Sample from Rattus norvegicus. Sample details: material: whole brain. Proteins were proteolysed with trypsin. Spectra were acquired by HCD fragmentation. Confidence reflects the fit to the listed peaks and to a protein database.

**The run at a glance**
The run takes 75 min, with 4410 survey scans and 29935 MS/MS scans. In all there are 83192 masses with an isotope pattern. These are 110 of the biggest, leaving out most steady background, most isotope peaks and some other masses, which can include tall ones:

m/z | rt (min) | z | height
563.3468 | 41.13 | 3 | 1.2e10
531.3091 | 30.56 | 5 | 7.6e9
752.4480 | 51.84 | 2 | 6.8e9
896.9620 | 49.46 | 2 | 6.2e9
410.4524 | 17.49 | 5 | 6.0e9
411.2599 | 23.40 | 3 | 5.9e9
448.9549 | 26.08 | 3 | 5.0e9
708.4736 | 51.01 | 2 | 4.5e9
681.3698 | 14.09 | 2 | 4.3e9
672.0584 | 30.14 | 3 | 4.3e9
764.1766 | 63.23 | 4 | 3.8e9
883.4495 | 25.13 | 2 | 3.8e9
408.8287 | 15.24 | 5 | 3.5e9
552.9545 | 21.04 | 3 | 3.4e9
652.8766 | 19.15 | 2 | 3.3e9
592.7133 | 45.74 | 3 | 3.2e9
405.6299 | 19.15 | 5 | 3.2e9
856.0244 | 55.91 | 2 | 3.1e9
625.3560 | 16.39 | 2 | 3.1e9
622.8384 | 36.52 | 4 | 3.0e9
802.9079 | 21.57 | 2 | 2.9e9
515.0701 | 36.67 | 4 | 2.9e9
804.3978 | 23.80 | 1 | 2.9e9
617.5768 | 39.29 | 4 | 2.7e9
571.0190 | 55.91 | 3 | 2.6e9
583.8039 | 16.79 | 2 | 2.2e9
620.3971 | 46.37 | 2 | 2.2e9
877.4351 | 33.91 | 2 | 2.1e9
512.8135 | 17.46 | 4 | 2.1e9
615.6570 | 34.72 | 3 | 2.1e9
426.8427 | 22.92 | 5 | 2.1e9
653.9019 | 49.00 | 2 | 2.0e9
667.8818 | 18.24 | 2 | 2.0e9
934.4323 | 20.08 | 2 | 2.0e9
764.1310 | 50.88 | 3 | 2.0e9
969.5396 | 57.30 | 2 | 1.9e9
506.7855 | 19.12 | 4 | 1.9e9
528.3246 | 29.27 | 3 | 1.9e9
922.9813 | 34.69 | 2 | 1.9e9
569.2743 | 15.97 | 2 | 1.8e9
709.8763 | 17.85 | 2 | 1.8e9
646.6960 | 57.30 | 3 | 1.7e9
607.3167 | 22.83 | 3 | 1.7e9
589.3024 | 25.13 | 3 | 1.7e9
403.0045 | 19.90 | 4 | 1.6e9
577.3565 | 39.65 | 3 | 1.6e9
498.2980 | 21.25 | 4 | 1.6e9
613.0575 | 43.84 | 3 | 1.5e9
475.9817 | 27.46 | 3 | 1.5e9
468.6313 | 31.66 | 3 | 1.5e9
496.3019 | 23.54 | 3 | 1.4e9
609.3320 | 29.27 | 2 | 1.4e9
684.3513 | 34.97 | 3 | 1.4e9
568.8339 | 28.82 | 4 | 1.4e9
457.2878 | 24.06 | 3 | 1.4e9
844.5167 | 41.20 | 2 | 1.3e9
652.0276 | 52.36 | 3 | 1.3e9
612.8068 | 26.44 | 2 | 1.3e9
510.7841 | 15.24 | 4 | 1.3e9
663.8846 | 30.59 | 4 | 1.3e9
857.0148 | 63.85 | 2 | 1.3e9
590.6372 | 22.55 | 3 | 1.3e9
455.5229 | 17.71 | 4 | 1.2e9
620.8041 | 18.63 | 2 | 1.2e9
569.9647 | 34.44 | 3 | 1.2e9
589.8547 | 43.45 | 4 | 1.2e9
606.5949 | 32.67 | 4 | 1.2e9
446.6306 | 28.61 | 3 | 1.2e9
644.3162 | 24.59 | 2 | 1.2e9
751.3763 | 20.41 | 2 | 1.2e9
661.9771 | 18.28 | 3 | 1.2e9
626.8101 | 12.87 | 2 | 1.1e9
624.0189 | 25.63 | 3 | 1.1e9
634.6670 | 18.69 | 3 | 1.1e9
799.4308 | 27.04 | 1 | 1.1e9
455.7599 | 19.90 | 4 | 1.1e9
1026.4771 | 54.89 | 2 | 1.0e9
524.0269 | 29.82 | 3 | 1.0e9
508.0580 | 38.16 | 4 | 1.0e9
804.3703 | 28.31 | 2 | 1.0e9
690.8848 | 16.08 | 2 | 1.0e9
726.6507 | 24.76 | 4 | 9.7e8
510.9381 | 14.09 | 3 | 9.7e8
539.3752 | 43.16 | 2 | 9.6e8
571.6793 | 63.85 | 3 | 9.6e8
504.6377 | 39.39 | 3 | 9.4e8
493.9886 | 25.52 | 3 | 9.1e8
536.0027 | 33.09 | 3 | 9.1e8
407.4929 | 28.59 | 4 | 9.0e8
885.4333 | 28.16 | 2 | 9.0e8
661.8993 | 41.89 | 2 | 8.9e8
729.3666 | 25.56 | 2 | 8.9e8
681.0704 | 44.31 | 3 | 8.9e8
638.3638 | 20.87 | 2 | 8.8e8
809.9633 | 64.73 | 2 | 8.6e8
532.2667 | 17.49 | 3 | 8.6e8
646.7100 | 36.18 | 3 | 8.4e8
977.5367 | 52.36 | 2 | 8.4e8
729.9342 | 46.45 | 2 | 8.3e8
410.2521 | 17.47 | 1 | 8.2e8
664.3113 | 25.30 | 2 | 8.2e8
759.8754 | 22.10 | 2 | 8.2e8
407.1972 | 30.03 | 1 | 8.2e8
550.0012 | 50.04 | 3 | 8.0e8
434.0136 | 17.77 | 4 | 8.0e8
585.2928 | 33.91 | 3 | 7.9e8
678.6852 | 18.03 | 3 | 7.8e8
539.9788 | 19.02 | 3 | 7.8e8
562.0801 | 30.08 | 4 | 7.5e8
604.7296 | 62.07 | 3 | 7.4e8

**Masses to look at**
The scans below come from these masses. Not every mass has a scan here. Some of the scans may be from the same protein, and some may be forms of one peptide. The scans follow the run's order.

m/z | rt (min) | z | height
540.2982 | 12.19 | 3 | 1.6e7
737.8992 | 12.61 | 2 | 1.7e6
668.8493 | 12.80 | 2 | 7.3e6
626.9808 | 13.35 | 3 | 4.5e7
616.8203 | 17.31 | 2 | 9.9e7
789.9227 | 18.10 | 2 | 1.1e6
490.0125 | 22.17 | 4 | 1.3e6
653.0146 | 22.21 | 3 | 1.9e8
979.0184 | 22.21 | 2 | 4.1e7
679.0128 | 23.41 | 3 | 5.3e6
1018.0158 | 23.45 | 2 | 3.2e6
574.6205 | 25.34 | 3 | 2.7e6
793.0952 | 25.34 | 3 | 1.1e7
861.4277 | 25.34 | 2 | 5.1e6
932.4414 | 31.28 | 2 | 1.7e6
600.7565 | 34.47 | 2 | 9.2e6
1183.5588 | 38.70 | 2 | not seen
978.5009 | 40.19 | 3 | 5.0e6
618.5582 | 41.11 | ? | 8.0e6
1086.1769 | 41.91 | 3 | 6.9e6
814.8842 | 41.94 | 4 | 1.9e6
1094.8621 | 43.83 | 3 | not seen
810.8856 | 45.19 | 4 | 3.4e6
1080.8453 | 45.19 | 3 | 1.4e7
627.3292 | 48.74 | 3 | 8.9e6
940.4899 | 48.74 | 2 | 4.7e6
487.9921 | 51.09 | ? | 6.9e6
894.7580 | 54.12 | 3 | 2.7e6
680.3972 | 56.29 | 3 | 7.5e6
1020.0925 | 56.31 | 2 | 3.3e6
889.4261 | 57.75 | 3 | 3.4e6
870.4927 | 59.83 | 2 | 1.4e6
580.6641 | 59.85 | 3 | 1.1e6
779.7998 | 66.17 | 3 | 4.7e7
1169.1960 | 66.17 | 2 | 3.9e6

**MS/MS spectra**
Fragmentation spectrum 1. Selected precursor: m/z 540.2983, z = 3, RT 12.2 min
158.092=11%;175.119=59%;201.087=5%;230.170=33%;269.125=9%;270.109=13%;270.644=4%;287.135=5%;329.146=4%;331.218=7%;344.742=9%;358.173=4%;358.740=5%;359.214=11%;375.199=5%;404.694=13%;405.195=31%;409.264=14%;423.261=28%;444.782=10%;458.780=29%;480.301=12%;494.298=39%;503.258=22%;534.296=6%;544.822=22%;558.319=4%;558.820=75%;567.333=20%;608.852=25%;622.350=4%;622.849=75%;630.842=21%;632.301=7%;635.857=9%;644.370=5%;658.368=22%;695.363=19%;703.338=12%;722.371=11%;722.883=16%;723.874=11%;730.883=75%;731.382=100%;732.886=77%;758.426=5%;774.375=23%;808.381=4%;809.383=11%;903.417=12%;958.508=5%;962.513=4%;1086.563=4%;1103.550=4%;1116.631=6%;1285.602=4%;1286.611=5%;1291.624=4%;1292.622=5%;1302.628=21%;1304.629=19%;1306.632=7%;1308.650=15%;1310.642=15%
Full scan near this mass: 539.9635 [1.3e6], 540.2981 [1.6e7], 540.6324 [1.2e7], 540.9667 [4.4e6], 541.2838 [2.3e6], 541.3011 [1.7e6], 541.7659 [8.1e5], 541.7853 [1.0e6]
Suggested sequence: (tmt)-EK(tmt)EAAEQAER
Conf.: 99%
Protein: SWI/SNF-related matrix-associated actin-dependent regulator of chromatin subfamily E member 1 (Smarce1, Q56A18)
Labelled peaks: 622.849 is b7^2+ | 558.820 is b6^2+ | 175.119 is y1 | 494.298 is b5^2+ | 230.170 is whole tag | 458.780 is b4^2+ | 423.261 is b3^2+ | 774.375 is y7 | 658.368 is b8^2+ | 503.258 is y4 | 630.842 is y9^2+ | 722.883 is b9^2+ | 703.338 is y6 | 903.417 is y8 | 359.214 is b1 | 158.092 is y1-NH3 | 331.218 is a1 | 632.301 is y5 | 534.296 is precursor-H2O^3+ | 1116.631 is b6 | 358.740 is b2^2+ | 375.199 is y3 | 287.135 is y2-NH3 | 201.087 is int(EA) | 358.173 is y3-NH3 | 329.146 is int(AEQ)

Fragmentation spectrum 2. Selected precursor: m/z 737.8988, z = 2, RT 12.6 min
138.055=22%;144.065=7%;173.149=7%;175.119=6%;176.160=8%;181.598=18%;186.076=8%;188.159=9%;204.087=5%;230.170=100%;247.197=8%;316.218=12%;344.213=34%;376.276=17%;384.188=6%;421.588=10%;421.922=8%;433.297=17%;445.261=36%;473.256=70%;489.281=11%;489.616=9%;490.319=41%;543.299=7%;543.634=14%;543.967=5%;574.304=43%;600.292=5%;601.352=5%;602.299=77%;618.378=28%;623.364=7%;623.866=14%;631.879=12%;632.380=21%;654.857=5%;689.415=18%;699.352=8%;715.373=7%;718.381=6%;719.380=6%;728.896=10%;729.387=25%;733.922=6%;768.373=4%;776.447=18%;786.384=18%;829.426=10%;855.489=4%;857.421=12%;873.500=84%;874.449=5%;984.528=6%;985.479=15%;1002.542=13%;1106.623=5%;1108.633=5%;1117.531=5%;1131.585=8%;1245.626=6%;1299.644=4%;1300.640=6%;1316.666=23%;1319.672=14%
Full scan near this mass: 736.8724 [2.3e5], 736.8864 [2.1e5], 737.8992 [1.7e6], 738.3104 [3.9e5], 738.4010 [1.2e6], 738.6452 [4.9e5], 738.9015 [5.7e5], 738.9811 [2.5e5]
Suggested sequence: (tmt)-NEEPSAQGGK(tmt)
Conf.: 99%
Protein: Sperm antigen with calponin homology and coiled-coil domains 1 (Specc1, A0A0G2K5D7)
Labelled peaks: 230.170 is whole tag | 873.500 is y7 | 602.299 is b3 | 473.256 is b2 | 574.304 is a3 | 490.319 is y3 | 445.261 is a2 | 344.213 is b1 | 618.378 is y4 | 729.387 is precursor-NH3^2+ | 776.447 is y6 | 689.415 is y5 | 786.384 is b5 | 433.297 is y2 | 376.276 is y1 | 985.479 is b7 | 1002.542 is y8 | 316.218 is a1 | 857.421 is b6 | 728.896 is precursor-H2O^2+ | 829.426 is a6 | 699.352 is b4 | 1131.585 is y9 | 984.528 is y8-H2O | 384.188 is int(PSAQ) | 601.352 is y4-NH3 | 855.489 is y7-H2O | 768.373 is b5-H2O

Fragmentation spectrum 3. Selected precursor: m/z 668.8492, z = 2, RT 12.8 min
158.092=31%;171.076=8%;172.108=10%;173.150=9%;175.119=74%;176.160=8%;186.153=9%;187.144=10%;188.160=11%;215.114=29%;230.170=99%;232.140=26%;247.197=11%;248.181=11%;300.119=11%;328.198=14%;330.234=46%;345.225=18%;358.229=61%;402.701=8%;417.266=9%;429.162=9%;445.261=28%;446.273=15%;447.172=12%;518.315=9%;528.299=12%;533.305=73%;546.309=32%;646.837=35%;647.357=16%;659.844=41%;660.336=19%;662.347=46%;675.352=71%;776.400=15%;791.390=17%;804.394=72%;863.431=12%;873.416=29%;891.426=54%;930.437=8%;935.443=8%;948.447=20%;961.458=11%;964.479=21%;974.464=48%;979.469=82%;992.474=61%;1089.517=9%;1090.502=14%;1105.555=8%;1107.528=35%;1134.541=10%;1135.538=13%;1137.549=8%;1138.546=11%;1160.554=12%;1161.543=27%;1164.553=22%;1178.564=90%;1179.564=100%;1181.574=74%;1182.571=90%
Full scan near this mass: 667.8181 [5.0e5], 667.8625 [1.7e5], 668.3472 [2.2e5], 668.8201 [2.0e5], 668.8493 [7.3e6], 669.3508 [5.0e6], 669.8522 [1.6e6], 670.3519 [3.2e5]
Suggested sequence: (tmt)-QSTEESTIGR
Conf.: 99%
Protein: Solute carrier family 39 member 10 (Slc39a10, D4A517)
Labelled peaks: 230.170 is whole tag | 979.469 is y9 | 175.119 is y1 | 533.305 is y5 | 804.394 is b5 | 675.352 is b4 | 358.229 is b1 | 992.474 is b7 | 891.426 is b6 | 974.464 is b7-H2O | 330.234 is a1 | 662.347 is y6 | 659.844 is precursor-H2O^2+ | 546.309 is b3 | 158.092 is y1-NH3 | 873.416 is b6-H2O | 215.114 is y2-NH3 | 445.261 is b2 | 232.140 is y2 | 964.479 is a7 | 660.336 is precursor-NH3^2+ | 345.225 is y3 | 791.390 is y7 | 647.357 is a4 | 776.400 is a5 | 446.273 is y4 | 328.198 is y3-NH3 | 447.172 is int(STEE) | 528.299 is b3-H2O | 863.431 is a6 | 961.458 is y9-H2O | 417.266 is a2 | 518.315 is a3 | 1105.555 is b8

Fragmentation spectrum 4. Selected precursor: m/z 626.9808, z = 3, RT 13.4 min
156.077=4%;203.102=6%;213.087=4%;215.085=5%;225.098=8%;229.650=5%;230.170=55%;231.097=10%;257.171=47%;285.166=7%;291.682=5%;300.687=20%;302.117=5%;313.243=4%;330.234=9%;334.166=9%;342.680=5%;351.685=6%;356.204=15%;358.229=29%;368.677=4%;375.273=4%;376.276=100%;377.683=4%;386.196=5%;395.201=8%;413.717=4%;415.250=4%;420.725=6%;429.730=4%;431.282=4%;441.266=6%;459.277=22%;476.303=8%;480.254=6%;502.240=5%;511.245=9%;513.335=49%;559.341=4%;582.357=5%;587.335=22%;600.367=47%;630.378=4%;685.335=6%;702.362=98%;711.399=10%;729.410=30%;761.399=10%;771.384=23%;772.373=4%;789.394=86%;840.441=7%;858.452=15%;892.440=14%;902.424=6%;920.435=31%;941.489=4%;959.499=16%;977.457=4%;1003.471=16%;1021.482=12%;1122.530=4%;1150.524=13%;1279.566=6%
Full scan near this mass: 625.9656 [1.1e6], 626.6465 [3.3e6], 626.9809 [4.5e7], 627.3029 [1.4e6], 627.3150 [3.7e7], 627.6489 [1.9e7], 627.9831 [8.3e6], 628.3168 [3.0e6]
Suggested sequence: (tmt)-QTQDSMTEESHK(tmt)
Conf.: 99%
Protein: SPARC-like protein 1 (Sparcl1, P24054)
Labelled peaks: 376.276 is y1 | 702.362 is b4 | 789.394 is b5 | 230.170 is whole tag | 513.335 is y2 | 257.171 is y2^2+ | 600.367 is y3 | 920.435 is b6 | 729.410 is y4 | 358.229 is b1 | 771.384 is b5-H2O | 459.277 is b2 | 587.335 is b3 | 300.687 is y3^2+ | 959.499 is y6 | 1003.471 is b7-H2O | 858.452 is y5 | 356.204 is y4-H2O^2+ | 892.440 is a6 | 1150.524 is b8 | 1021.482 is b7 | 711.399 is y4-H2O | 231.097 is int(TE) | 761.399 is a5 | 330.234 is a1 | 225.098 is int(SH) | 840.441 is y5-H2O | 902.424 is b6-H2O | 1279.566 is b9 | 480.254 is y6^2+ | 441.266 is b2-H2O | 685.335 is b4-NH3 | 420.725 is y5-H2O^2+ | 203.102 is int(TE-CO) | 582.357 is y3-H2O | 291.682 is y3-H2O^2+ | 559.341 is a3 | 429.730 is y5^2+ | 772.373 is b5-NH3 | 213.087 is int(TE-H2O) | 431.282 is a2 | 941.489 is y6-H2O | 1122.530 is a8

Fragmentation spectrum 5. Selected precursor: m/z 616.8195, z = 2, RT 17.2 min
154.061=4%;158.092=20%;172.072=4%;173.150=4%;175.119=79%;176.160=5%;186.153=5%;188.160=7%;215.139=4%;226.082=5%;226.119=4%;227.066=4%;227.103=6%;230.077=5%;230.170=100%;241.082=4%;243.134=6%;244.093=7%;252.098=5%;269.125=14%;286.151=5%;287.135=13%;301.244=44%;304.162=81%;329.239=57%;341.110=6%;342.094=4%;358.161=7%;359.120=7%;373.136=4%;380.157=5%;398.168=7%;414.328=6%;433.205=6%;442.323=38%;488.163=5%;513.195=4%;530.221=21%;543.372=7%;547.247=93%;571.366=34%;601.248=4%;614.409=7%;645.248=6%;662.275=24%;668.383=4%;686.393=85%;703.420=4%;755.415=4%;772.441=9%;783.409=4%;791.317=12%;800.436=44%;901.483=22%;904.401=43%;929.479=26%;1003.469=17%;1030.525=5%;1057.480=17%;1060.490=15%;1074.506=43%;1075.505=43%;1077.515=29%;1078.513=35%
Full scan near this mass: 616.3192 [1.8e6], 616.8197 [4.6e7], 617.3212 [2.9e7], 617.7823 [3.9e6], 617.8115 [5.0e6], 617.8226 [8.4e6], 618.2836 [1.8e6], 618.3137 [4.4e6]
Suggested sequence: (tmt)-VLEDNEER
Conf.: 99%
Protein: Glutamate decarboxylase 2 (Gad2, Q05683)
Labelled peaks: 230.170 is whole tag | 547.247 is y4 | 686.393 is b4 | 304.162 is y2 | 175.119 is y1 | 329.239 is b1 | 301.244 is a1 | 800.436 is b5 | 904.401 is y7 | 442.323 is b2 | 571.366 is b3 | 929.479 is b6 | 662.275 is y5 | 901.483 is a6 | 530.221 is y4-NH3 | 158.092 is y1-NH3 | 287.135 is y2-NH3 | 791.317 is y6 | 772.441 is a5 | 543.372 is a3 | 358.161 is int(LED) | 244.093 is int(NE) | 359.120 is int(EDN) | 433.205 is y3 | 243.134 is int(LE) | 645.248 is y5-NH3 | 414.328 is a2 | 341.110 is int(EDN-H2O) | 286.151 is y2-H2O | 488.163 is int(EDNE) | 226.082 is int(NE-H2O) | 230.077 is int(DN) | 215.139 is int(LE-CO) | 373.136 is int(NEE) | 668.383 is b4-H2O | 783.409 is b5-NH3

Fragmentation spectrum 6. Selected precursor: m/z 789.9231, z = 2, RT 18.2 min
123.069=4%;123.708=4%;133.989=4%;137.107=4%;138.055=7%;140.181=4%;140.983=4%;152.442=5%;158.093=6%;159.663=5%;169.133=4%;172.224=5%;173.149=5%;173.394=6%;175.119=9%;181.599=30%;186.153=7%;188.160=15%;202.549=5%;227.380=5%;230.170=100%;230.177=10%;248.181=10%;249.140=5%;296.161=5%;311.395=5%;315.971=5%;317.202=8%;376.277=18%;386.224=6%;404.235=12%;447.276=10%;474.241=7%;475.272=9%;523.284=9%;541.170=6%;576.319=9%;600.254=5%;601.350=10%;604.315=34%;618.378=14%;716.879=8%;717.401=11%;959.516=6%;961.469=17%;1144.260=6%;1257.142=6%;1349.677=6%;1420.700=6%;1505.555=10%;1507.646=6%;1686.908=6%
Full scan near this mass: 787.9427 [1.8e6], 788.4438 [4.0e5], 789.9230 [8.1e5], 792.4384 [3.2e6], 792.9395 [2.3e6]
Suggested sequence: (tmt)-SSAELEDQNK(tmt)
Conf.: 99%
Protein: Microtubule crosslinking factor 2 (Mtcl2, A0A8I5ZZ05)
Labelled peaks: 230.170 is whole tag | 604.315 is b4 | 376.277 is y1 | 961.469 is b7 | 618.378 is y3 | 404.235 is b2 | 717.401 is b5 | 447.276 is a3 | 601.350 is y3-NH3 | 475.272 is b3 | 576.319 is a4 | 317.202 is b1 | 386.224 is b2-H2O

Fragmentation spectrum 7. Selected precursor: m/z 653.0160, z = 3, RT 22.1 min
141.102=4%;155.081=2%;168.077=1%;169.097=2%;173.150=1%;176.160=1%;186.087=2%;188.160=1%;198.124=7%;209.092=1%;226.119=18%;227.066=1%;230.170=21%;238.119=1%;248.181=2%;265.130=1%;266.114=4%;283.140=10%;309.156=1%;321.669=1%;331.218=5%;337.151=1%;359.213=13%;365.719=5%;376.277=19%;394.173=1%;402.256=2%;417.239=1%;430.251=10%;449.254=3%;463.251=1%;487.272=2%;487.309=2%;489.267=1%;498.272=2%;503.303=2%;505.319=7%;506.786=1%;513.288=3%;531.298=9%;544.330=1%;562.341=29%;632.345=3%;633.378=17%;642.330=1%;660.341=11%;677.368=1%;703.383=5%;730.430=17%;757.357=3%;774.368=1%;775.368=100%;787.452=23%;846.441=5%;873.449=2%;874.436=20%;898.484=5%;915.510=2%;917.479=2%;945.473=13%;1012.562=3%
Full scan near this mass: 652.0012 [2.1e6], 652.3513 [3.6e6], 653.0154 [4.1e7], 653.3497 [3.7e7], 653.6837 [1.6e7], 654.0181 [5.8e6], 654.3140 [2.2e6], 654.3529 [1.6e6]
Suggested sequence: (tmt)-EATEDVAPQGPAGEK(tmt)
Conf.: 99%
Protein: Amphiphysin (Amph, O08838)
Labelled peaks: 775.368 is b5 | 562.341 is y3 | 787.452 is y6 | 230.170 is whole tag | 874.436 is b6 | 376.277 is y1 | 226.119 is int(PQ) | 730.430 is y5 | 633.378 is y4 | 945.473 is b7 | 359.213 is b1 | 660.341 is b4 | 283.140 is int(PQG) | 430.251 is b2 | 531.298 is b3 | 505.319 is y2 | 198.124 is int(PQ-CO) | 846.441 is a6 | 365.719 is y5^2+ | 898.484 is y7-NH3 | 331.218 is a1 | 141.102 is int(AP-CO) | 757.357 is b5-H2O | 1012.562 is y8 | 632.345 is a4 | 513.288 is b3-H2O | 449.254 is y7-H2O^2+ | 402.256 is a2 | 155.081 is int(GP) | 503.303 is a3 | 169.097 is int(AP) | 915.510 is y7 | 917.479 is a7 | 487.309 is y2-H2O | 498.272 is y8-NH3^2+ | 186.087 is int(QG) | 506.786 is y8^2+ | 544.330 is y3-H2O | 642.330 is b4-H2O

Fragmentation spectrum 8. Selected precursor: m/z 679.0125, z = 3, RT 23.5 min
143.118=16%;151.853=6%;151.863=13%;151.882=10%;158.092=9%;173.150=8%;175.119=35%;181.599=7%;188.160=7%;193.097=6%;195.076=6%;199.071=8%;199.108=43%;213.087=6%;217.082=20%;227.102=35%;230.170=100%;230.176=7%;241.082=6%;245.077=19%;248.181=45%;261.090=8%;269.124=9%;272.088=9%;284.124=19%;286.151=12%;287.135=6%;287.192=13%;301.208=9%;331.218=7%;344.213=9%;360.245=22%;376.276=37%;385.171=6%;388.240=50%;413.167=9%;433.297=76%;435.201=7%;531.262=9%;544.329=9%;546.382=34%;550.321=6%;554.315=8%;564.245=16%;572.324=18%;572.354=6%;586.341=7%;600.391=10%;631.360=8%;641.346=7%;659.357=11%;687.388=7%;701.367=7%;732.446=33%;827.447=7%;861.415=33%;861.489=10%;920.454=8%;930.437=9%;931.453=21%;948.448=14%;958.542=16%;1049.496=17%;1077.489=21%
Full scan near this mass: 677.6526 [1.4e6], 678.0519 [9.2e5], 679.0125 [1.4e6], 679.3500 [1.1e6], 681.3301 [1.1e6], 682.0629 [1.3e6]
Suggested sequence: (tmt)-GTPSSSDSEPEGELGK(tmt)
Conf.: 99%
Protein: Hepatoma-derived growth factor-related protein 2 (Hdgfl2, Q925G1)
Labelled peaks: 230.170 is whole tag | 433.297 is y2 | 388.240 is b2 | 376.276 is y1 | 546.382 is y3 | 732.446 is y5 | 861.415 is b7 | 360.245 is a2 | 1077.489 is b9 | 284.124 is int(PEG) | 572.324 is b4 | 1049.496 is a9 | 958.542 is y7 | 948.448 is b8 | 287.192 is b1 | 659.357 is b5 | 861.489 is y6 | 413.167 is int(EPEG) | 544.329 is a4 | 930.437 is b8-H2O | 920.454 is a8 | 631.360 is a5 | 554.315 is b4-H2O | 641.346 is b5-H2O

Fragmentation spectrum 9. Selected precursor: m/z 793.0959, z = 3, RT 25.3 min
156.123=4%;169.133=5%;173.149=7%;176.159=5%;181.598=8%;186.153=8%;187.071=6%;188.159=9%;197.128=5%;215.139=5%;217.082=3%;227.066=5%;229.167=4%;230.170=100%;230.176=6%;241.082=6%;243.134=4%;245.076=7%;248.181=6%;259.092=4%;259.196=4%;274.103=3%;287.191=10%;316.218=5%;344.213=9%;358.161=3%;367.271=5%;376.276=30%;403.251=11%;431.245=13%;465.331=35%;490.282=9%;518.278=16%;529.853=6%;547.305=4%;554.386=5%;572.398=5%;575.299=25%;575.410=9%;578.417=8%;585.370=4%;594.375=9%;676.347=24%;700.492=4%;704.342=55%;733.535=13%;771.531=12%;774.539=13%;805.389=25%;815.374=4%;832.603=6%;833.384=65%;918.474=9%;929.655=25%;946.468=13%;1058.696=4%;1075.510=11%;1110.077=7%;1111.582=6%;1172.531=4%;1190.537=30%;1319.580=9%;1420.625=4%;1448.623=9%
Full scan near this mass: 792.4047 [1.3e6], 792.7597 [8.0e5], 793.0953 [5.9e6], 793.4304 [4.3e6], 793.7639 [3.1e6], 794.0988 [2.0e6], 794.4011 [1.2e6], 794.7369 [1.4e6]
Suggested sequence: (tmt)-GGSSGEELEDEEPVK(tmt)K(tmt)
Conf.: 99%
Protein: Hepatoma-derived growth factor-related protein 2 (Hdgfl2, Q925G1)
Labelled peaks: 230.170 is whole tag | 833.384 is b7 | 704.342 is b6 | 465.331 is y4^2+ | 376.276 is y1 | 1190.537 is b10 | 929.655 is y4 | 575.299 is b5 | 805.389 is a7 | 676.347 is a6 | 518.278 is b4 | 431.245 is b3 | 946.468 is b8 | 733.535 is y2 | 1075.510 is b9 | 403.251 is a3 | 287.191 is b1 | 1319.580 is b11 | 1448.623 is b12 | 594.375 is y6^2+ | 344.213 is b2 | 490.282 is a4 | 918.474 is a8 | 245.076 is int(ED) | 529.853 is y5^2+ | 241.082 is int(EE-H2O) | 832.603 is y3 | 187.071 is int(GE) | 197.128 is int(PV) | 316.218 is a2 | 169.133 is int(PV-CO) | 227.066 is int(ED-H2O) | 554.386 is int(PVK(tmt)) | 367.271 is y2^2+ | 215.139 is int(EL-CO) | 815.374 is b7-H2O | 259.092 is int(EE) | 1420.625 is a12 | 243.134 is int(EL) | 1172.531 is b10-H2O | 547.305 is a5 | 259.196 is a1 | 585.370 is y6-H2O^2+ | 1058.696 is y5 | 358.161 is int(LED) | 217.082 is int(ED-CO) | 274.103 is int(SGE)

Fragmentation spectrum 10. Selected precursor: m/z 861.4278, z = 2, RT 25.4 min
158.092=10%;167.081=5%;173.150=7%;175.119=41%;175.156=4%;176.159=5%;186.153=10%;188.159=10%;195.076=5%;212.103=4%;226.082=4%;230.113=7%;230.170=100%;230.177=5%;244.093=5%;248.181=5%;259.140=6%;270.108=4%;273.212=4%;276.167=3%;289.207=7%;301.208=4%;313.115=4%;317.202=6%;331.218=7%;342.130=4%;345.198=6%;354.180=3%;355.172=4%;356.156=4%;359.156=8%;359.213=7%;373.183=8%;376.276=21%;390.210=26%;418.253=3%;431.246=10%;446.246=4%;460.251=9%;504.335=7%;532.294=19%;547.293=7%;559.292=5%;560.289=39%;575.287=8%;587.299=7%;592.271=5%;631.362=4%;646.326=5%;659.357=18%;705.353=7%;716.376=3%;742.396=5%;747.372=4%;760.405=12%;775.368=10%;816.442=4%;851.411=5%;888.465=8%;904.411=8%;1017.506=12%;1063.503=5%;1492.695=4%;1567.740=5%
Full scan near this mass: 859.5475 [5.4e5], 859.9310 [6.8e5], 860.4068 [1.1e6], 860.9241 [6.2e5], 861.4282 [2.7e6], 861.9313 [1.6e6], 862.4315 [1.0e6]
Suggested sequence: (tmt)-SNEVTQEISDNTR
Conf.: 99%
Protein: Mitogen-activated protein kinase kinase kinase kinase 3 (Map4k3, Q924I2)
Labelled peaks: 230.170 is whole tag | 175.119 is y1 | 560.289 is b3 | 390.210 is y3 | 532.294 is a3 | 659.357 is b4 | 760.405 is b5 | 1017.506 is b7 | 431.246 is b2 | 158.092 is y1-NH3 | 888.465 is b6 | 359.156 is int(TQE) | 373.183 is y3-NH3 | 289.207 is a1 | 230.113 is int(TQ) | 705.353 is y6 | 259.140 is y2-NH3 | 317.202 is b1 | 1063.503 is y9 | 244.093 is int(NE) | 592.271 is y5 | 742.396 is b5-H2O | 226.082 is int(NE-H2O) | 631.362 is a4 | 212.103 is int(TQ-H2O) | 276.167 is y2
Probable second peptide in the scan: (tmt)-ESEAEEWQQK(tmt), charge 2, m/z 861.44; its peaks: 376.276 is y1 | 446.246 is b2 | 504.335 is y2 | 575.287 is b3 | 646.326 is b4 | 775.368 is b5 | 904.411 is b6

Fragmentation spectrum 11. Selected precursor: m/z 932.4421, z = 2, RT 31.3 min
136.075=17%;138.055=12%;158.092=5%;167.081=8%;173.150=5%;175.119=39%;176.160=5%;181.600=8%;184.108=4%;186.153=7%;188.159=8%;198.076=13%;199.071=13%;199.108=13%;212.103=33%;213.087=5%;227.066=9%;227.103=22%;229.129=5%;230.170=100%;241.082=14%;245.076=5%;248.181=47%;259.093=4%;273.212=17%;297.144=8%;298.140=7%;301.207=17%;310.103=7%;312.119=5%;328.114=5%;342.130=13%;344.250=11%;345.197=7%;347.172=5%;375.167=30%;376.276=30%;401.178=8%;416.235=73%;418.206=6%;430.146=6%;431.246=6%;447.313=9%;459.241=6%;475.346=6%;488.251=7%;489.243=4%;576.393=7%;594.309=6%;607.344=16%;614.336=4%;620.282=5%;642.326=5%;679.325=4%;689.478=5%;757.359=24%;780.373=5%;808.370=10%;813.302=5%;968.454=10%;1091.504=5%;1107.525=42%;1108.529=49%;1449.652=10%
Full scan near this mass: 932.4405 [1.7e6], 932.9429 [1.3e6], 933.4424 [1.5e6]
Suggested sequence: (tmt)-ADPEDPNYLMANER
Conf.: 99%
Protein: a variant or close relative of Protein RUFY3 (Rufy3, Q5FVJ0)
Labelled peaks: 230.170 is whole tag | 416.235 is b2 | 1108.529 is y9 iso1 | 1107.525 is y9 | 175.119 is y1 | 375.167 is int(PNY) | 757.359 is b5 | 301.207 is b1 | 273.212 is a1 | 136.075 is immonium Y | 342.130 is int(DPE) | 968.454 is b7 | 401.178 is y3-NH3 | 488.251 is int(PNYL) | 418.206 is y3 | 642.326 is b4 | 620.282 is y5 | 158.092 is y1-NH3 | 489.243 is y4 | 614.336 is a4

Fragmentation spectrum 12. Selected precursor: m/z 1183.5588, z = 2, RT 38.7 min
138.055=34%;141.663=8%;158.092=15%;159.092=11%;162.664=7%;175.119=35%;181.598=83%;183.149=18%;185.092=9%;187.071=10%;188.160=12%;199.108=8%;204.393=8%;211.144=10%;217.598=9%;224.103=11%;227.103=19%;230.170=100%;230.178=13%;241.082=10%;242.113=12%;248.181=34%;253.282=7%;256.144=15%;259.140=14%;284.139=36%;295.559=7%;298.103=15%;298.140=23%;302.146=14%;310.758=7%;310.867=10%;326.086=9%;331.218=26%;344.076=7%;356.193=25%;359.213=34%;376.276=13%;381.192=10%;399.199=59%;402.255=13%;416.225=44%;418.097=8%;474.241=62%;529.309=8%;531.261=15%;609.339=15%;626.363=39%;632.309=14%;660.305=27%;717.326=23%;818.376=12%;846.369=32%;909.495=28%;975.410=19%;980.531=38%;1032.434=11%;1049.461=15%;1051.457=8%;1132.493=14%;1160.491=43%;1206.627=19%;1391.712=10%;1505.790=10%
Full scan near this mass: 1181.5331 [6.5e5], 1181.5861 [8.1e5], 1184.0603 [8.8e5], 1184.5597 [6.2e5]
Suggested sequence: (tmt)-EDGEGEEGQPEAPWPLPSGR
Conf.: 99%
Protein: Scribble planar cell polarity protein (Scrib, A0ABK0LKA1)
Labelled peaks: 230.170 is whole tag | 474.241 is b2 | 399.199 is y4-NH3 | 416.225 is y4 | 1160.491 is b9 | 626.363 is y6 | 980.531 is y9 | 284.139 is int(PW) | 175.119 is y1 | 359.213 is b1 | 846.369 is b6 | 909.495 is y8 | 660.305 is b4 | 331.218 is a1 | 717.326 is b5 | 298.140 is int(PEA) | 1206.627 is y11 | 227.103 is int(PE) | 975.410 is b7 | 183.149 is int(PL-CO) | 256.144 is int(PW-CO) | 158.092 is y1-NH3 | 531.261 is b3 | 609.339 is y6-NH3 | 632.309 is a4 | 1132.493 is a9 | 302.146 is y3-NH3 | 242.113 is int(PSG) | 818.376 is a6 | 224.103 is int(PSG-H2O) | 159.092 is immonium W | 1032.434 is b8 | 381.192 is int(PWP) | 211.144 is int(PL) | 187.071 is int(GE) | 1391.712 is y13 | 185.092 is int(PS) | 199.108 is int(PE-CO) | 529.309 is y5

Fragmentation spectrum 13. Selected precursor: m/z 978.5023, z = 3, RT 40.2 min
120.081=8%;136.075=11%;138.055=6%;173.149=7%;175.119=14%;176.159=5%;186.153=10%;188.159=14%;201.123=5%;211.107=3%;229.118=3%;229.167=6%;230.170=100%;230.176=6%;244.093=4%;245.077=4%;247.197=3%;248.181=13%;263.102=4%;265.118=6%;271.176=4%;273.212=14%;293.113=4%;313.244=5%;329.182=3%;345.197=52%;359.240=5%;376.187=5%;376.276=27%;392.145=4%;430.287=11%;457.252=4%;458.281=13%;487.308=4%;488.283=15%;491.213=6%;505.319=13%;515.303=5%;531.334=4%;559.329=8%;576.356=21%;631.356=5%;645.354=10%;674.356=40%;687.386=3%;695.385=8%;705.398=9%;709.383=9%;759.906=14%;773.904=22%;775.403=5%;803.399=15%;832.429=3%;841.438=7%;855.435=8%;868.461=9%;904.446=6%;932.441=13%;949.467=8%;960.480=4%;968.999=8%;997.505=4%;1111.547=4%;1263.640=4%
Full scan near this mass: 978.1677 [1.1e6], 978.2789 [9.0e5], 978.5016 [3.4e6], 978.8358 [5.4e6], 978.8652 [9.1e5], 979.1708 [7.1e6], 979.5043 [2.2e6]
Suggested sequence: (tmt)-DLTDEEK(tmt)QEYLNEYEAEK(tmt)
Conf.: 99%
Protein: SWI/SNF-related matrix-associated actin-dependent regulator of chromatin subfamily E member 1 (Smarce1, Q56A18)
Labelled peaks: 230.170 is whole tag | 345.197 is b1 | 674.356 is b4 | 376.276 is y1 | 773.904 is b9^2+ | 576.356 is y3 | 803.399 is b5 | 932.441 is b6 | 458.281 is b2 | 505.319 is y2 | 430.287 is a2 | 136.075 is immonium Y | 645.354 is b7^2+ | 709.383 is b8^2+ | 868.461 is y5 | 705.398 is y4 | 855.435 is b10^2+ | 968.999 is b12^2+ | 559.329 is b3 | 904.446 is a6 | 265.118 is int(EY-CO) | 775.403 is a5 | 997.505 is y6 | 245.077 is int(DE) | 1111.547 is y7 | 960.480 is b12-NH3^2+ | 531.334 is a3 | 293.113 is int(EY) | 487.308 is y2-H2O | 244.093 is int(NE) | 687.386 is y4-H2O

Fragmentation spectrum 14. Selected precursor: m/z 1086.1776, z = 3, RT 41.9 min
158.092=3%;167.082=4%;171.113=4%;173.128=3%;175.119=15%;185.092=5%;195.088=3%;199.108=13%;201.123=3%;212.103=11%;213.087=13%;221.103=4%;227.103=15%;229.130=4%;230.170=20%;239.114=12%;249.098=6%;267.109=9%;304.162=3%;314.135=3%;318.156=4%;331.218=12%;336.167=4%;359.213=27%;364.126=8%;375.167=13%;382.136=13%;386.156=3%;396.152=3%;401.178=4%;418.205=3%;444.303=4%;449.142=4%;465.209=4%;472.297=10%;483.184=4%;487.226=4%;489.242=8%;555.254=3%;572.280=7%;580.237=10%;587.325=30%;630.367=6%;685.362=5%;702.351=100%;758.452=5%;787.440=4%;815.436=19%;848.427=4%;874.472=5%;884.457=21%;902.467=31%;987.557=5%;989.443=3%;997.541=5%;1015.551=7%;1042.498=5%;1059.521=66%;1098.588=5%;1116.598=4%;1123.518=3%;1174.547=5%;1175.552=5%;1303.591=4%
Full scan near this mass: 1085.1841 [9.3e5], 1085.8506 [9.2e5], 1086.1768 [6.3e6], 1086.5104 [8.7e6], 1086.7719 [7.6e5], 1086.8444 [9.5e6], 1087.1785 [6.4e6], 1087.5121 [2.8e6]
Suggested sequence: (tmt)-ELDDISLTPDPEPTHEDPNYLM(ox)ANER
Conf.: 98%
Protein: Protein RUFY3 (Rufy3, Q5FVJ0)
Labelled peaks: 702.351 is b4 | 1059.521 is y9-CH4SO | 902.467 is b6 | 587.325 is b3 | 359.213 is b1 | 884.457 is b6-H2O | 230.170 is whole tag | 815.436 is b5 | 175.119 is y1 | 227.103 is int(PE) | 375.167 is int(PNY) | 199.108 is int(TP) | 213.087 is int(PD) | 382.136 is int(HED) | 239.114 is int(TH) | 331.218 is a1 | 212.103 is int(PN) | 580.237 is int(PTHED) | 472.297 is b2 | 267.109 is int(HE) | 364.126 is int(HED-H2O) | 489.242 is y4 | 572.280 is y5-CH4SO | 1015.551 is b7 | 249.098 is int(HE-H2O) | 997.541 is b7-H2O | 874.472 is a6 | 1175.552 is y10-CH4SO iso1 | 1174.547 is y10-CH4SO | 987.557 is a7 | 1098.588 is b8-H2O | 185.092 is int(PD-CO) | 685.362 is y6-CH4SO | 318.156 is int(PTH-H2O) | 1116.598 is b8 | 401.178 is y3-NH3 | 1303.591 is y11-CH4SO | 483.184 is int(THED) | 787.440 is a5 | 444.303 is a2 | 221.103 is int(TH-H2O) | 171.113 is int(TP-CO) | 465.209 is int(EPTH) | 848.427 is y7-CH4SO | 336.167 is int(PTH) | 201.123 is int(IS) | 1123.518 is y9 | 173.128 is int(IS-CO) | 418.205 is y3 | 304.162 is y2 | 158.092 is y1-NH3 | 314.135 is int(TPD)

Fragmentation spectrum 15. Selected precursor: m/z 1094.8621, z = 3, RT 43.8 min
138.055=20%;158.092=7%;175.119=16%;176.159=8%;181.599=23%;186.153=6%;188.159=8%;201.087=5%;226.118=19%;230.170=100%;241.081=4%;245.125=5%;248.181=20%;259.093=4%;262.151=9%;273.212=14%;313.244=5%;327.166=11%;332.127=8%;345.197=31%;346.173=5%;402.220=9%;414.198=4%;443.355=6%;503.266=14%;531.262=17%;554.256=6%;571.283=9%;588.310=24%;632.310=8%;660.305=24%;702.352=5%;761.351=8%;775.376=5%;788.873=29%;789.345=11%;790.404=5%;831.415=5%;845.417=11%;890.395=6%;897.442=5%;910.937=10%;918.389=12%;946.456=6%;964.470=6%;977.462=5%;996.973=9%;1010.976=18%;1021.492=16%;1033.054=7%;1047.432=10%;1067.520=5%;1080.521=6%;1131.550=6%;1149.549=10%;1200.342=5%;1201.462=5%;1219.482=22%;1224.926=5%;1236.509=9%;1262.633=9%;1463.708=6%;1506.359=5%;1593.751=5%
Suggested sequence: (tmt)-DGEEEEEGDK(tmt)IMAELQGSSTTPQTSR
Conf.: 99%
Protein: Enhancer trap locus 4 (Etl4, A0A8I6A455)
Labelled peaks: 230.170 is whole tag | 345.197 is b1 | 788.873 is b10^2+ | 588.310 is y5 | 660.305 is b4 | 1219.482 is b9 | 226.118 is int(PQ) | 1010.976 is b14^2+ | 531.262 is b3 | 175.119 is y1 | 1021.492 is y10 | 503.266 is a3 | 918.389 is b6 | 789.345 is b5 | 845.417 is b11^2+ | 327.166 is int(TPQ) | 910.937 is b12^2+ | 1149.549 is y11 | 1047.432 is b7 | 262.151 is y2 | 402.220 is b2 | 571.283 is y5-NH3 | 1262.633 is y12 | 332.127 is int(MAE) | 761.351 is a5 | 632.310 is a4 | 158.092 is y1-NH3 | 890.395 is a6 | 946.456 is b13^2+ | 964.470 is y9 | 1131.550 is b16^2+ | 1067.520 is b15^2+ | 1593.751 is y15 | 790.404 is y7 | 245.125 is y2-NH3 | 1201.462 is b9-H2O | 346.173 is y3-NH3 | 201.087 is int(AE) | 259.093 is int(EE) | 241.081 is int(EE-H2O) | 414.198 is int(PQTS)

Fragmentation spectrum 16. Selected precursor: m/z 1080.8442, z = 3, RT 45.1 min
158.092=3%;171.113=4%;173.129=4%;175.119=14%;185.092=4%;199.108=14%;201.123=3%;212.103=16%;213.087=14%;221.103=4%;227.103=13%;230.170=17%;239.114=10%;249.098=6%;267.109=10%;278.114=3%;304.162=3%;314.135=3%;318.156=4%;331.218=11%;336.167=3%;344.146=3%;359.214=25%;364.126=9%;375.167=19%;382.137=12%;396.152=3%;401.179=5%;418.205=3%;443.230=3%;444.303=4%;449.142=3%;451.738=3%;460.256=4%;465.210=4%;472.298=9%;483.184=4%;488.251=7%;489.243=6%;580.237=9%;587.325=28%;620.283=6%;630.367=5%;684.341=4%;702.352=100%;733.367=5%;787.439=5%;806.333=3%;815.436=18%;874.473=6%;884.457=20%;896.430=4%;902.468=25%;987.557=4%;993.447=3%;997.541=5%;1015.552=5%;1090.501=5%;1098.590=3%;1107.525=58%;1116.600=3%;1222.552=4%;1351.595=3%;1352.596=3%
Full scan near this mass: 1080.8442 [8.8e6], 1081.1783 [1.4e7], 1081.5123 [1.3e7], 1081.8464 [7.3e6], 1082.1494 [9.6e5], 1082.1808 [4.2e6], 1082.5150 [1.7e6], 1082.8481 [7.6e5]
Compared with scan 14, the neutral mass is about 16.00 Da lighter. Recurring here: that scan's b5, b6, b7, b8, y1, y2, y3 and y4. Moved by the same mass: scan 14's y9 to 1107.525.
Suggested sequence: (tmt)-ELDDISLTPDPEPTHEDPNYLMANER
Conf.: 99%
Protein: Protein RUFY3 (Rufy3, Q5FVJ0)
Labelled peaks: 702.352 is b4 | 1107.525 is y9 | 587.325 is b3 | 359.214 is b1 | 902.468 is b6 | 884.457 is b6-H2O | 375.167 is int(PNY) | 815.436 is b5 | 230.170 is whole tag | 212.103 is int(PN) | 175.119 is y1 | 199.108 is int(TP) | 213.087 is int(PD) | 227.103 is int(PE) | 382.137 is int(HED) | 331.218 is a1 | 239.114 is int(TH) | 267.109 is int(HE) | 472.298 is b2 | 580.237 is int(PTHED) | 364.126 is int(HED-H2O) | 488.251 is int(PNYL) | 620.283 is y5 | 874.473 is a6 | 249.098 is int(HE-H2O) | 489.243 is y4 | 401.179 is y3-NH3 | 997.541 is b7-H2O | 1015.552 is b7 | 1090.501 is y9-NH3 | 733.367 is y6 | 787.439 is a5 | 1222.552 is y10 | 185.092 is int(PD-CO) | 896.430 is y7 | 221.103 is int(TH-H2O) | 444.303 is a2 | 318.156 is int(PTH-H2O) | 171.113 is int(TP-CO) | 987.557 is a7 | 684.341 is b4-H2O | 465.210 is int(EPTH) | 483.184 is int(THED) | 173.129 is int(IS-CO) | 1352.596 is y11 iso1 | 314.135 is int(TPD) | 201.123 is int(IS) | 158.092 is y1-NH3 | 1098.590 is b8-H2O | 418.205 is y3 | 304.162 is y2 | 336.167 is int(PTH) | 993.447 is y8-NH3 | 1116.600 is b8 | 278.114 is int(NY) | 1351.595 is y11 | 344.146 is int(LDD)

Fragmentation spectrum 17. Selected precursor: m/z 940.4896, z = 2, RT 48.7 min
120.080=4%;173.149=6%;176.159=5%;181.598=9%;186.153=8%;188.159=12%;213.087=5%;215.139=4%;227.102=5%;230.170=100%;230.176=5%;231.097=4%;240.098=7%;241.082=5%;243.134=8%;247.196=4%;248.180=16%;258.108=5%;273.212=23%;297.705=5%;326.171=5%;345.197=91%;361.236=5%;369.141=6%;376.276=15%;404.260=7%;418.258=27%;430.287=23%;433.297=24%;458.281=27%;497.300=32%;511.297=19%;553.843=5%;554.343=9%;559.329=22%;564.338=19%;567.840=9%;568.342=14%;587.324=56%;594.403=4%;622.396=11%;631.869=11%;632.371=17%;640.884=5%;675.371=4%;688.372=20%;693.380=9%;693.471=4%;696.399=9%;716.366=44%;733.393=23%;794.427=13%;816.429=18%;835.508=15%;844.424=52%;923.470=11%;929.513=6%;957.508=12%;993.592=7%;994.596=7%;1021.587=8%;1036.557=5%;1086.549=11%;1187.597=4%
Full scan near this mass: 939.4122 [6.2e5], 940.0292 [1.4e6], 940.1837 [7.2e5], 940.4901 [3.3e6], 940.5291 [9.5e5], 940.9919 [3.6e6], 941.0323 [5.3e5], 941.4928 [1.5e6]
Suggested sequence: (tmt)-DLEEQIETEMGK(tmt)
Conf.: 99%
Protein: Coiled-coil domain-containing protein 22 (Ccdc22, P86182)
Labelled peaks: 230.170 is whole tag | 345.197 is b1 | 587.324 is b3 | 844.424 is b5 | 716.366 is b4 | 458.281 is b2 | 433.297 is y2 | 430.287 is a2 | 559.329 is a3 | 688.372 is a4 | 564.338 is y3 | 816.429 is a5 | 376.276 is y1 | 794.427 is y5 | 957.508 is b6 | 923.470 is y6 | 1086.549 is b7 | 693.380 is y4 | 243.134 is int(LE) | 240.098 is int(EQ-H2O) | 929.513 is a6 | 213.087 is int(ET-H2O) | 1036.557 is y7 | 258.108 is int(EQ) | 1187.597 is b8 | 231.097 is int(ET) | 675.371 is y4-H2O | 215.139 is int(LE-CO)

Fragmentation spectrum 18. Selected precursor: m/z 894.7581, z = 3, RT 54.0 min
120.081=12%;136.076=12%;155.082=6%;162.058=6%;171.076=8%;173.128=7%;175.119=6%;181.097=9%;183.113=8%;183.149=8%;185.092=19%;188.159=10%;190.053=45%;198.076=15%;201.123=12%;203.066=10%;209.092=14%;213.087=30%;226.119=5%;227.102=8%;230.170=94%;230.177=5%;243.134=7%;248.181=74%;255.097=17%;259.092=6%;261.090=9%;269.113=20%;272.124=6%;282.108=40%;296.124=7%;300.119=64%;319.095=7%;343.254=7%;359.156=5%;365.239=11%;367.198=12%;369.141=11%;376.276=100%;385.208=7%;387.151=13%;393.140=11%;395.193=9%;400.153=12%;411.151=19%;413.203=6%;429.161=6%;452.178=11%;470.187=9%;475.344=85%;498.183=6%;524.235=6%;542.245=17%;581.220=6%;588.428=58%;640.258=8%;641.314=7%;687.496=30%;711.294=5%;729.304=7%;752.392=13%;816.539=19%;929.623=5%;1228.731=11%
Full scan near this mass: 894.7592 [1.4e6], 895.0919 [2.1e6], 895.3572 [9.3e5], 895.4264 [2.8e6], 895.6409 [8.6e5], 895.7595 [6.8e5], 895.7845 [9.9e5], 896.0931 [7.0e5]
Suggested sequence: (ac)-M(ox)EPSDSTSTAMEEPDSLEVLVK(tmt)
Conf.: 85%
Other possibilities: anything else, probability 15%
Protein: Large proline-rich protein BAG6 (Bag6, Q6MG49)
Labelled peaks: 376.276 is y1 | 230.170 is whole tag | 475.344 is y2 | 300.119 is int(PSD) | 588.428 is y3 | 190.053 is b1 | 282.108 is int(PSD-H2O) | 687.496 is y4 | 816.539 is y5 | 542.245 is int(PDSLE) | 255.097 is b2-CH4SO | 387.151 is int(PSDS) | 1228.731 is y9 | 641.314 is int(PDSLEV) | 319.095 is b2 | 162.058 is a1 | 429.161 is int(EPSD) | 413.203 is int(PDSL) | 929.623 is y6

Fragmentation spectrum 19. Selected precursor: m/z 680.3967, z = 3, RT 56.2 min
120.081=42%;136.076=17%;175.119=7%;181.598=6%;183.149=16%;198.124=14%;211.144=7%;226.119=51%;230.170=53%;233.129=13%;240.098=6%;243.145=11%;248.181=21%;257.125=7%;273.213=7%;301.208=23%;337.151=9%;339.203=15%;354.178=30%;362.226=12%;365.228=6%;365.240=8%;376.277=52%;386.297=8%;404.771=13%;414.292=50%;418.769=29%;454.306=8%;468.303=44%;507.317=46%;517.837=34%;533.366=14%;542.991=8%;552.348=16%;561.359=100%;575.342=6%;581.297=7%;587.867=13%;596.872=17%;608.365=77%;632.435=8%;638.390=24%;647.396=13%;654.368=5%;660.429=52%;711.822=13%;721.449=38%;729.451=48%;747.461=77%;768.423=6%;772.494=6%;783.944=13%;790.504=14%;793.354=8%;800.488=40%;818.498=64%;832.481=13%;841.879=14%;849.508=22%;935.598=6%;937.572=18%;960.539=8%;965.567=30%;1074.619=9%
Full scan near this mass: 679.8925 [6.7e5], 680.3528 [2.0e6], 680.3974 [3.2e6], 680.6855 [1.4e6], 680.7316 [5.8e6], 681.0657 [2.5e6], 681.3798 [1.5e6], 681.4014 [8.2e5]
Suggested sequence: (tmt)-ALFVSAFPQQLTMK(tmt)
Conf.: 99%
Protein: Enhancer trap locus 4 (Etl4, A0A8I6A455)
Labelled peaks: 561.359 is b3 | 747.461 is b5 | 608.365 is y3 | 818.498 is b6 | 230.170 is whole tag | 660.429 is b4 | 376.277 is y1 | 226.119 is int(PQ) | 414.292 is b2 | 729.451 is b5-H2O | 507.317 is y2 | 120.081 is immonium F | 800.488 is b6-H2O | 721.449 is y4 | 354.178 is int(PQQ) | 965.567 is b7 | 301.208 is b1 | 849.508 is y5 | 937.572 is a7 | 533.366 is a3 | 790.504 is a6 | 198.124 is int(PQ-CO) | 832.481 is y5-NH3 | 1074.619 is y7 | 960.539 is y6-NH3 | 632.435 is a4 | 386.297 is a2 | 273.213 is a1 | 257.125 is int(QQ)

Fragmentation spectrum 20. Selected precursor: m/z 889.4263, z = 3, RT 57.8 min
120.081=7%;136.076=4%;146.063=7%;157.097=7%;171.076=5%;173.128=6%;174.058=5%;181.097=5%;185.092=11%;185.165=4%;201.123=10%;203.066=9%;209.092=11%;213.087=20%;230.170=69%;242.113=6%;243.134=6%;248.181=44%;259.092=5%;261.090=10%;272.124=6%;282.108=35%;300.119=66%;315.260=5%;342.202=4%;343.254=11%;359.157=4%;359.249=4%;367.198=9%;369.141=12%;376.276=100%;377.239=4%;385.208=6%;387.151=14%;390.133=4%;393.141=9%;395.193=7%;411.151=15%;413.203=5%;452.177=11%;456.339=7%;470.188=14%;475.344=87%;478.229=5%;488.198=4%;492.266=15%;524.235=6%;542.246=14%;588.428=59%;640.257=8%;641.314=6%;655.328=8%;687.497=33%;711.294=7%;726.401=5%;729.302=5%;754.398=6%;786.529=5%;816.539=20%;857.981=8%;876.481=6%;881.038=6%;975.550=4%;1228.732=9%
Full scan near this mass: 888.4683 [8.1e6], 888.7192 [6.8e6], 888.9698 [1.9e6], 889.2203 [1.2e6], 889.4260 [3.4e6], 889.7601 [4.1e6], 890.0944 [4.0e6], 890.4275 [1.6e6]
Compared with scan 18, this peptide measures about 16.00 Da lighter. Recurring here: scan 18's y1, y2, y3, y4, y5 and y9. Moved by the same mass: scan 18's b1 to 174.058.
Suggested sequence: (ac)-MEPSDSTSTAMEEPDSLEVLVK(tmt)
Conf.: 90%
Protein: Large proline-rich protein BAG6 (Bag6, Q6MG49)
Labelled peaks: 376.276 is y1 | 475.344 is y2 | 230.170 is whole tag | 300.119 is int(PSD) | 588.428 is y3 | 282.108 is int(PSD-H2O) | 687.497 is y4 | 816.539 is y5 | 542.246 is int(PDSLE) | 387.151 is int(PSDS) | 1228.732 is y9 | 146.063 is a1 | 641.314 is int(PDSLEV) | 413.203 is int(PDSL) | 174.058 is b1 | 359.249 is y1-NH3 | 342.202 is int(LEV) | 488.198 is int(PSDST) | 390.133 is int(MEE)

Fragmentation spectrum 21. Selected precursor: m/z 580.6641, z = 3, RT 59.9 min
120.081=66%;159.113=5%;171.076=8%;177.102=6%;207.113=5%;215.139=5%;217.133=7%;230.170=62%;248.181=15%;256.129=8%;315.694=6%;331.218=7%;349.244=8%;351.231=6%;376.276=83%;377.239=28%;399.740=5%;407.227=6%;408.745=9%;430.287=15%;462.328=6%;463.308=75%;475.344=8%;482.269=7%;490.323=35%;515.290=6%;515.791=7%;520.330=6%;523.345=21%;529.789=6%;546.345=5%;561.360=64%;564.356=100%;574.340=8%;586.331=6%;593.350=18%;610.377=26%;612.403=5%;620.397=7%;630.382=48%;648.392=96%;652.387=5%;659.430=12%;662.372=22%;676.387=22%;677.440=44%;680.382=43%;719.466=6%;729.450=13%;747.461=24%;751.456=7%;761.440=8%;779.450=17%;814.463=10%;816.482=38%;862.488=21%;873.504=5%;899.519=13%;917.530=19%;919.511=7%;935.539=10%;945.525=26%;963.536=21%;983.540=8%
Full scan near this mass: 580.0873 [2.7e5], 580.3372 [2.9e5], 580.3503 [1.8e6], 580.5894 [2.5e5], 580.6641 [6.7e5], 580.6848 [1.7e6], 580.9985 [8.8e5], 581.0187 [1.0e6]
Suggested sequence: (tmt)-TVYSVFGFSFK(tmt)
Conf.: 99%
Protein: Threonine--tRNA ligase 1, cytoplasmic (Tars1, Q5XHY5)
Labelled peaks: 376.276 is y1 | 120.081 is immonium F | 230.170 is whole tag | 680.382 is b4 | 610.377 is y3 | 662.372 is b4-H2O | 523.345 is y2 | 593.350 is b3 | 779.450 is b5 | 430.287 is b2 | 814.463 is y5 | 761.440 is b5-H2O | 983.540 is b7 | 331.218 is b1 | 751.456 is a5 | 652.387 is a4

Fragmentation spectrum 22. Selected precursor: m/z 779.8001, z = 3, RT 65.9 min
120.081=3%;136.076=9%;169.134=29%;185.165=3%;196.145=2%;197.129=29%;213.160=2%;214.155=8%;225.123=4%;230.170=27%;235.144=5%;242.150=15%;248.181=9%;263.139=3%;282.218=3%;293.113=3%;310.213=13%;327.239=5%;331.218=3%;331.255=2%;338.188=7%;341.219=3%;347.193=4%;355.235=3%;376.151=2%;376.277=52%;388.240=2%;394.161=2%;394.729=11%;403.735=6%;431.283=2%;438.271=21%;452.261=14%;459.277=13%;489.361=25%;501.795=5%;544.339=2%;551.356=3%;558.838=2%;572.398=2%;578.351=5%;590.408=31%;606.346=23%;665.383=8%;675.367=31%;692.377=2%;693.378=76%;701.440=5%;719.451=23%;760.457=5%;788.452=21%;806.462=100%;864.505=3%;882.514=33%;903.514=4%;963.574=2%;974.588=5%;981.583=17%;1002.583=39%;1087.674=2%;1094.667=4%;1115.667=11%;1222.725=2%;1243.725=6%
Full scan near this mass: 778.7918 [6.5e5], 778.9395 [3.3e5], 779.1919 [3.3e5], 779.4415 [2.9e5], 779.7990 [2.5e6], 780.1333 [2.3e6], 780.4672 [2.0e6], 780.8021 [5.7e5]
Suggested sequence: (tmt)-TGAFSIPVIQIVYETLK(tmt)
Conf.: 99%
Protein: ATP-dependent RNA helicase DDX1 (Ddx1, Q641Y8)
Labelled peaks: 806.462 is b6 | 693.378 is b5 | 376.277 is y1 | 1002.583 is b8 | 882.514 is y5 | 590.408 is y3 | 675.367 is b5-H2O | 197.129 is int(PV) | 169.134 is int(PV-CO) | 230.170 is whole tag | 489.361 is y2 | 719.451 is y4 | 606.346 is b4 | 788.452 is b6-H2O | 438.271 is int(PVIQ) | 981.583 is y6 | 242.150 is int(IQ) | 310.213 is int(IPV) | 459.277 is b3 | 1115.667 is b9 | 136.076 is immonium Y | 665.383 is a5 | 214.155 is int(IQ-CO) | 1243.725 is b10 | 974.588 is a8 | 235.144 is int(VY-CO) | 578.351 is a4 | 701.440 is y4-H2O | 903.514 is b7 | 1094.667 is y7 | 293.113 is int(YE) | 120.081 is immonium F | 355.235 is int(IQI) | 185.165 is int(VI-CO) | 263.139 is int(VY) | 551.356 is int(PVIQI) | 341.219 is int(VIQ) | 331.218 is b1 | 864.505 is y5-H2O | 431.283 is a3 | 376.151 is int(YET-H2O) | 1222.725 is y8 | 388.240 is b2 | 394.161 is int(YET) | 963.574 is y6-H2O | 213.160 is int(VI) | 572.398 is y3-H2O | 1087.674 is a9

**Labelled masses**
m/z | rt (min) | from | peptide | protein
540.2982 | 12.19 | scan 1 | (tmt)-EK(tmt)EAAEQAER | Smarce1
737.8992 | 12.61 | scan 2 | (tmt)-NEEPSAQGGK(tmt) | Specc1
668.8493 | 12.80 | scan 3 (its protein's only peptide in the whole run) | (tmt)-QSTEESTIGR | Slc39a10 (rests on one peptide)
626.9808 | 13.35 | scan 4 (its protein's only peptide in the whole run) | (tmt)-QTQDSMTEESHK(tmt) | Sparcl1 (rests on one peptide)
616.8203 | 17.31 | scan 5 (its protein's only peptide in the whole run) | (tmt)-VLEDNEER | Gad2 (rests on one peptide)
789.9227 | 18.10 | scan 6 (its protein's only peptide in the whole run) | (tmt)-SSAELEDQNK(tmt) | Mtcl2 (rests on one peptide)
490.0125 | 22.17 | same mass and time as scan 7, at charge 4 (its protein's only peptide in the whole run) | (tmt)-EATEDVAPQGPAGEK(tmt) | Amph (rests on one peptide)
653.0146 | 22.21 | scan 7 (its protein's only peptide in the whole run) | (tmt)-EATEDVAPQGPAGEK(tmt) | Amph (rests on one peptide)
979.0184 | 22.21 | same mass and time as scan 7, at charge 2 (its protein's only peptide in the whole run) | (tmt)-EATEDVAPQGPAGEK(tmt) | Amph (rests on one peptide)
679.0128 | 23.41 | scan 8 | (tmt)-GTPSSSDSEPEGELGK(tmt) | Hdgfl2
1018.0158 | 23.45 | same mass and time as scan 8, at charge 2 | (tmt)-GTPSSSDSEPEGELGK(tmt) | Hdgfl2
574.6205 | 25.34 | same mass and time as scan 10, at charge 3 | (tmt)-SNEVTQEISDNTR | Map4k3
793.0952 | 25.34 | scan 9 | (tmt)-GGSSGEELEDEEPVK(tmt)K(tmt) | Hdgfl2
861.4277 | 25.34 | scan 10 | (tmt)-SNEVTQEISDNTR | Map4k3
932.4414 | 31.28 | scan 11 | (tmt)-ADPEDPNYLMANER | a variant or close relative of Rufy3
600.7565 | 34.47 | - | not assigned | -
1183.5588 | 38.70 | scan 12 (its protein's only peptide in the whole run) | (tmt)-EDGEGEEGQPEAPWPLPSGR | Scrib (rests on one peptide)
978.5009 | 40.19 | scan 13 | (tmt)-DLTDEEK(tmt)QEYLNEYEAEK(tmt) | Smarce1
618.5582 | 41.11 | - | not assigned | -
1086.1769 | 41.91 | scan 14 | (tmt)-ELDDISLTPDPEPTHEDPNYLM(ox)ANER | Rufy3
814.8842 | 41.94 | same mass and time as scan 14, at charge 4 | (tmt)-ELDDISLTPDPEPTHEDPNYLM(ox)ANER | Rufy3
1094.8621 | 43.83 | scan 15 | (tmt)-DGEEEEEGDK(tmt)IMAELQGSSTTPQTSR | Etl4
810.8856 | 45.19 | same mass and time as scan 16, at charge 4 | (tmt)-ELDDISLTPDPEPTHEDPNYLMANER | Rufy3
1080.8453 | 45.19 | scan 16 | (tmt)-ELDDISLTPDPEPTHEDPNYLMANER | Rufy3
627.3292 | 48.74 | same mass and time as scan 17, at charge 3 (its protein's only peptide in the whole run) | (tmt)-DLEEQIETEMGK(tmt) | Ccdc22 (rests on one peptide)
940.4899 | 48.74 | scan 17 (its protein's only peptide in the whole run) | (tmt)-DLEEQIETEMGK(tmt) | Ccdc22 (rests on one peptide)
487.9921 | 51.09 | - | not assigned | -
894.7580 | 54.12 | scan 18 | (ac)-M(ox)EPSDSTSTAMEEPDSLEVLVK(tmt) | Bag6
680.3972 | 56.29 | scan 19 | (tmt)-ALFVSAFPQQLTMK(tmt) | Etl4
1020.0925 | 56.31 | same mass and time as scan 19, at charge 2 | (tmt)-ALFVSAFPQQLTMK(tmt) | Etl4
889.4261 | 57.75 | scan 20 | (ac)-MEPSDSTSTAMEEPDSLEVLVK(tmt) | Bag6
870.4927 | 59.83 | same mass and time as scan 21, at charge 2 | (tmt)-TVYSVFGFSFK(tmt) | Tars1
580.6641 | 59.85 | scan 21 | (tmt)-TVYSVFGFSFK(tmt) | Tars1
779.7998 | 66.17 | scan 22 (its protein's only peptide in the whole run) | (tmt)-TGAFSIPVIQIVYETLK(tmt) | Ddx1 (rests on one peptide)
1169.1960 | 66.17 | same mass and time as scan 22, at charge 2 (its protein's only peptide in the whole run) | (tmt)-TGAFSIPVIQIVYETLK(tmt) | Ddx1 (rests on one peptide)

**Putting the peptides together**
- Scans 1 and 13: 2 peptides of SWI/SNF-related matrix-associated actin-dependent regulator of chromatin subfamily E member 1 (Smarce1, Q56A18). These scans cover residues 71-88 and 269-278 of its 376 residues.
- Scans 8 and 9: 2 peptides of Hepatoma-derived growth factor-related protein 2 (Hdgfl2, Q925G1). These scans cover residues 364-379 and 388-403 of its 669 residues.
- Scans 11, 14 and 16: 2 peptides of Protein RUFY3 (Rufy3, Q5FVJ0) or of its close relatives.
- Scans 15 and 19: 2 peptides of Enhancer trap locus 4 (Etl4, A0A8I6A455). These scans cover residues 212-225 and 1124-1149 of its 1345 residues.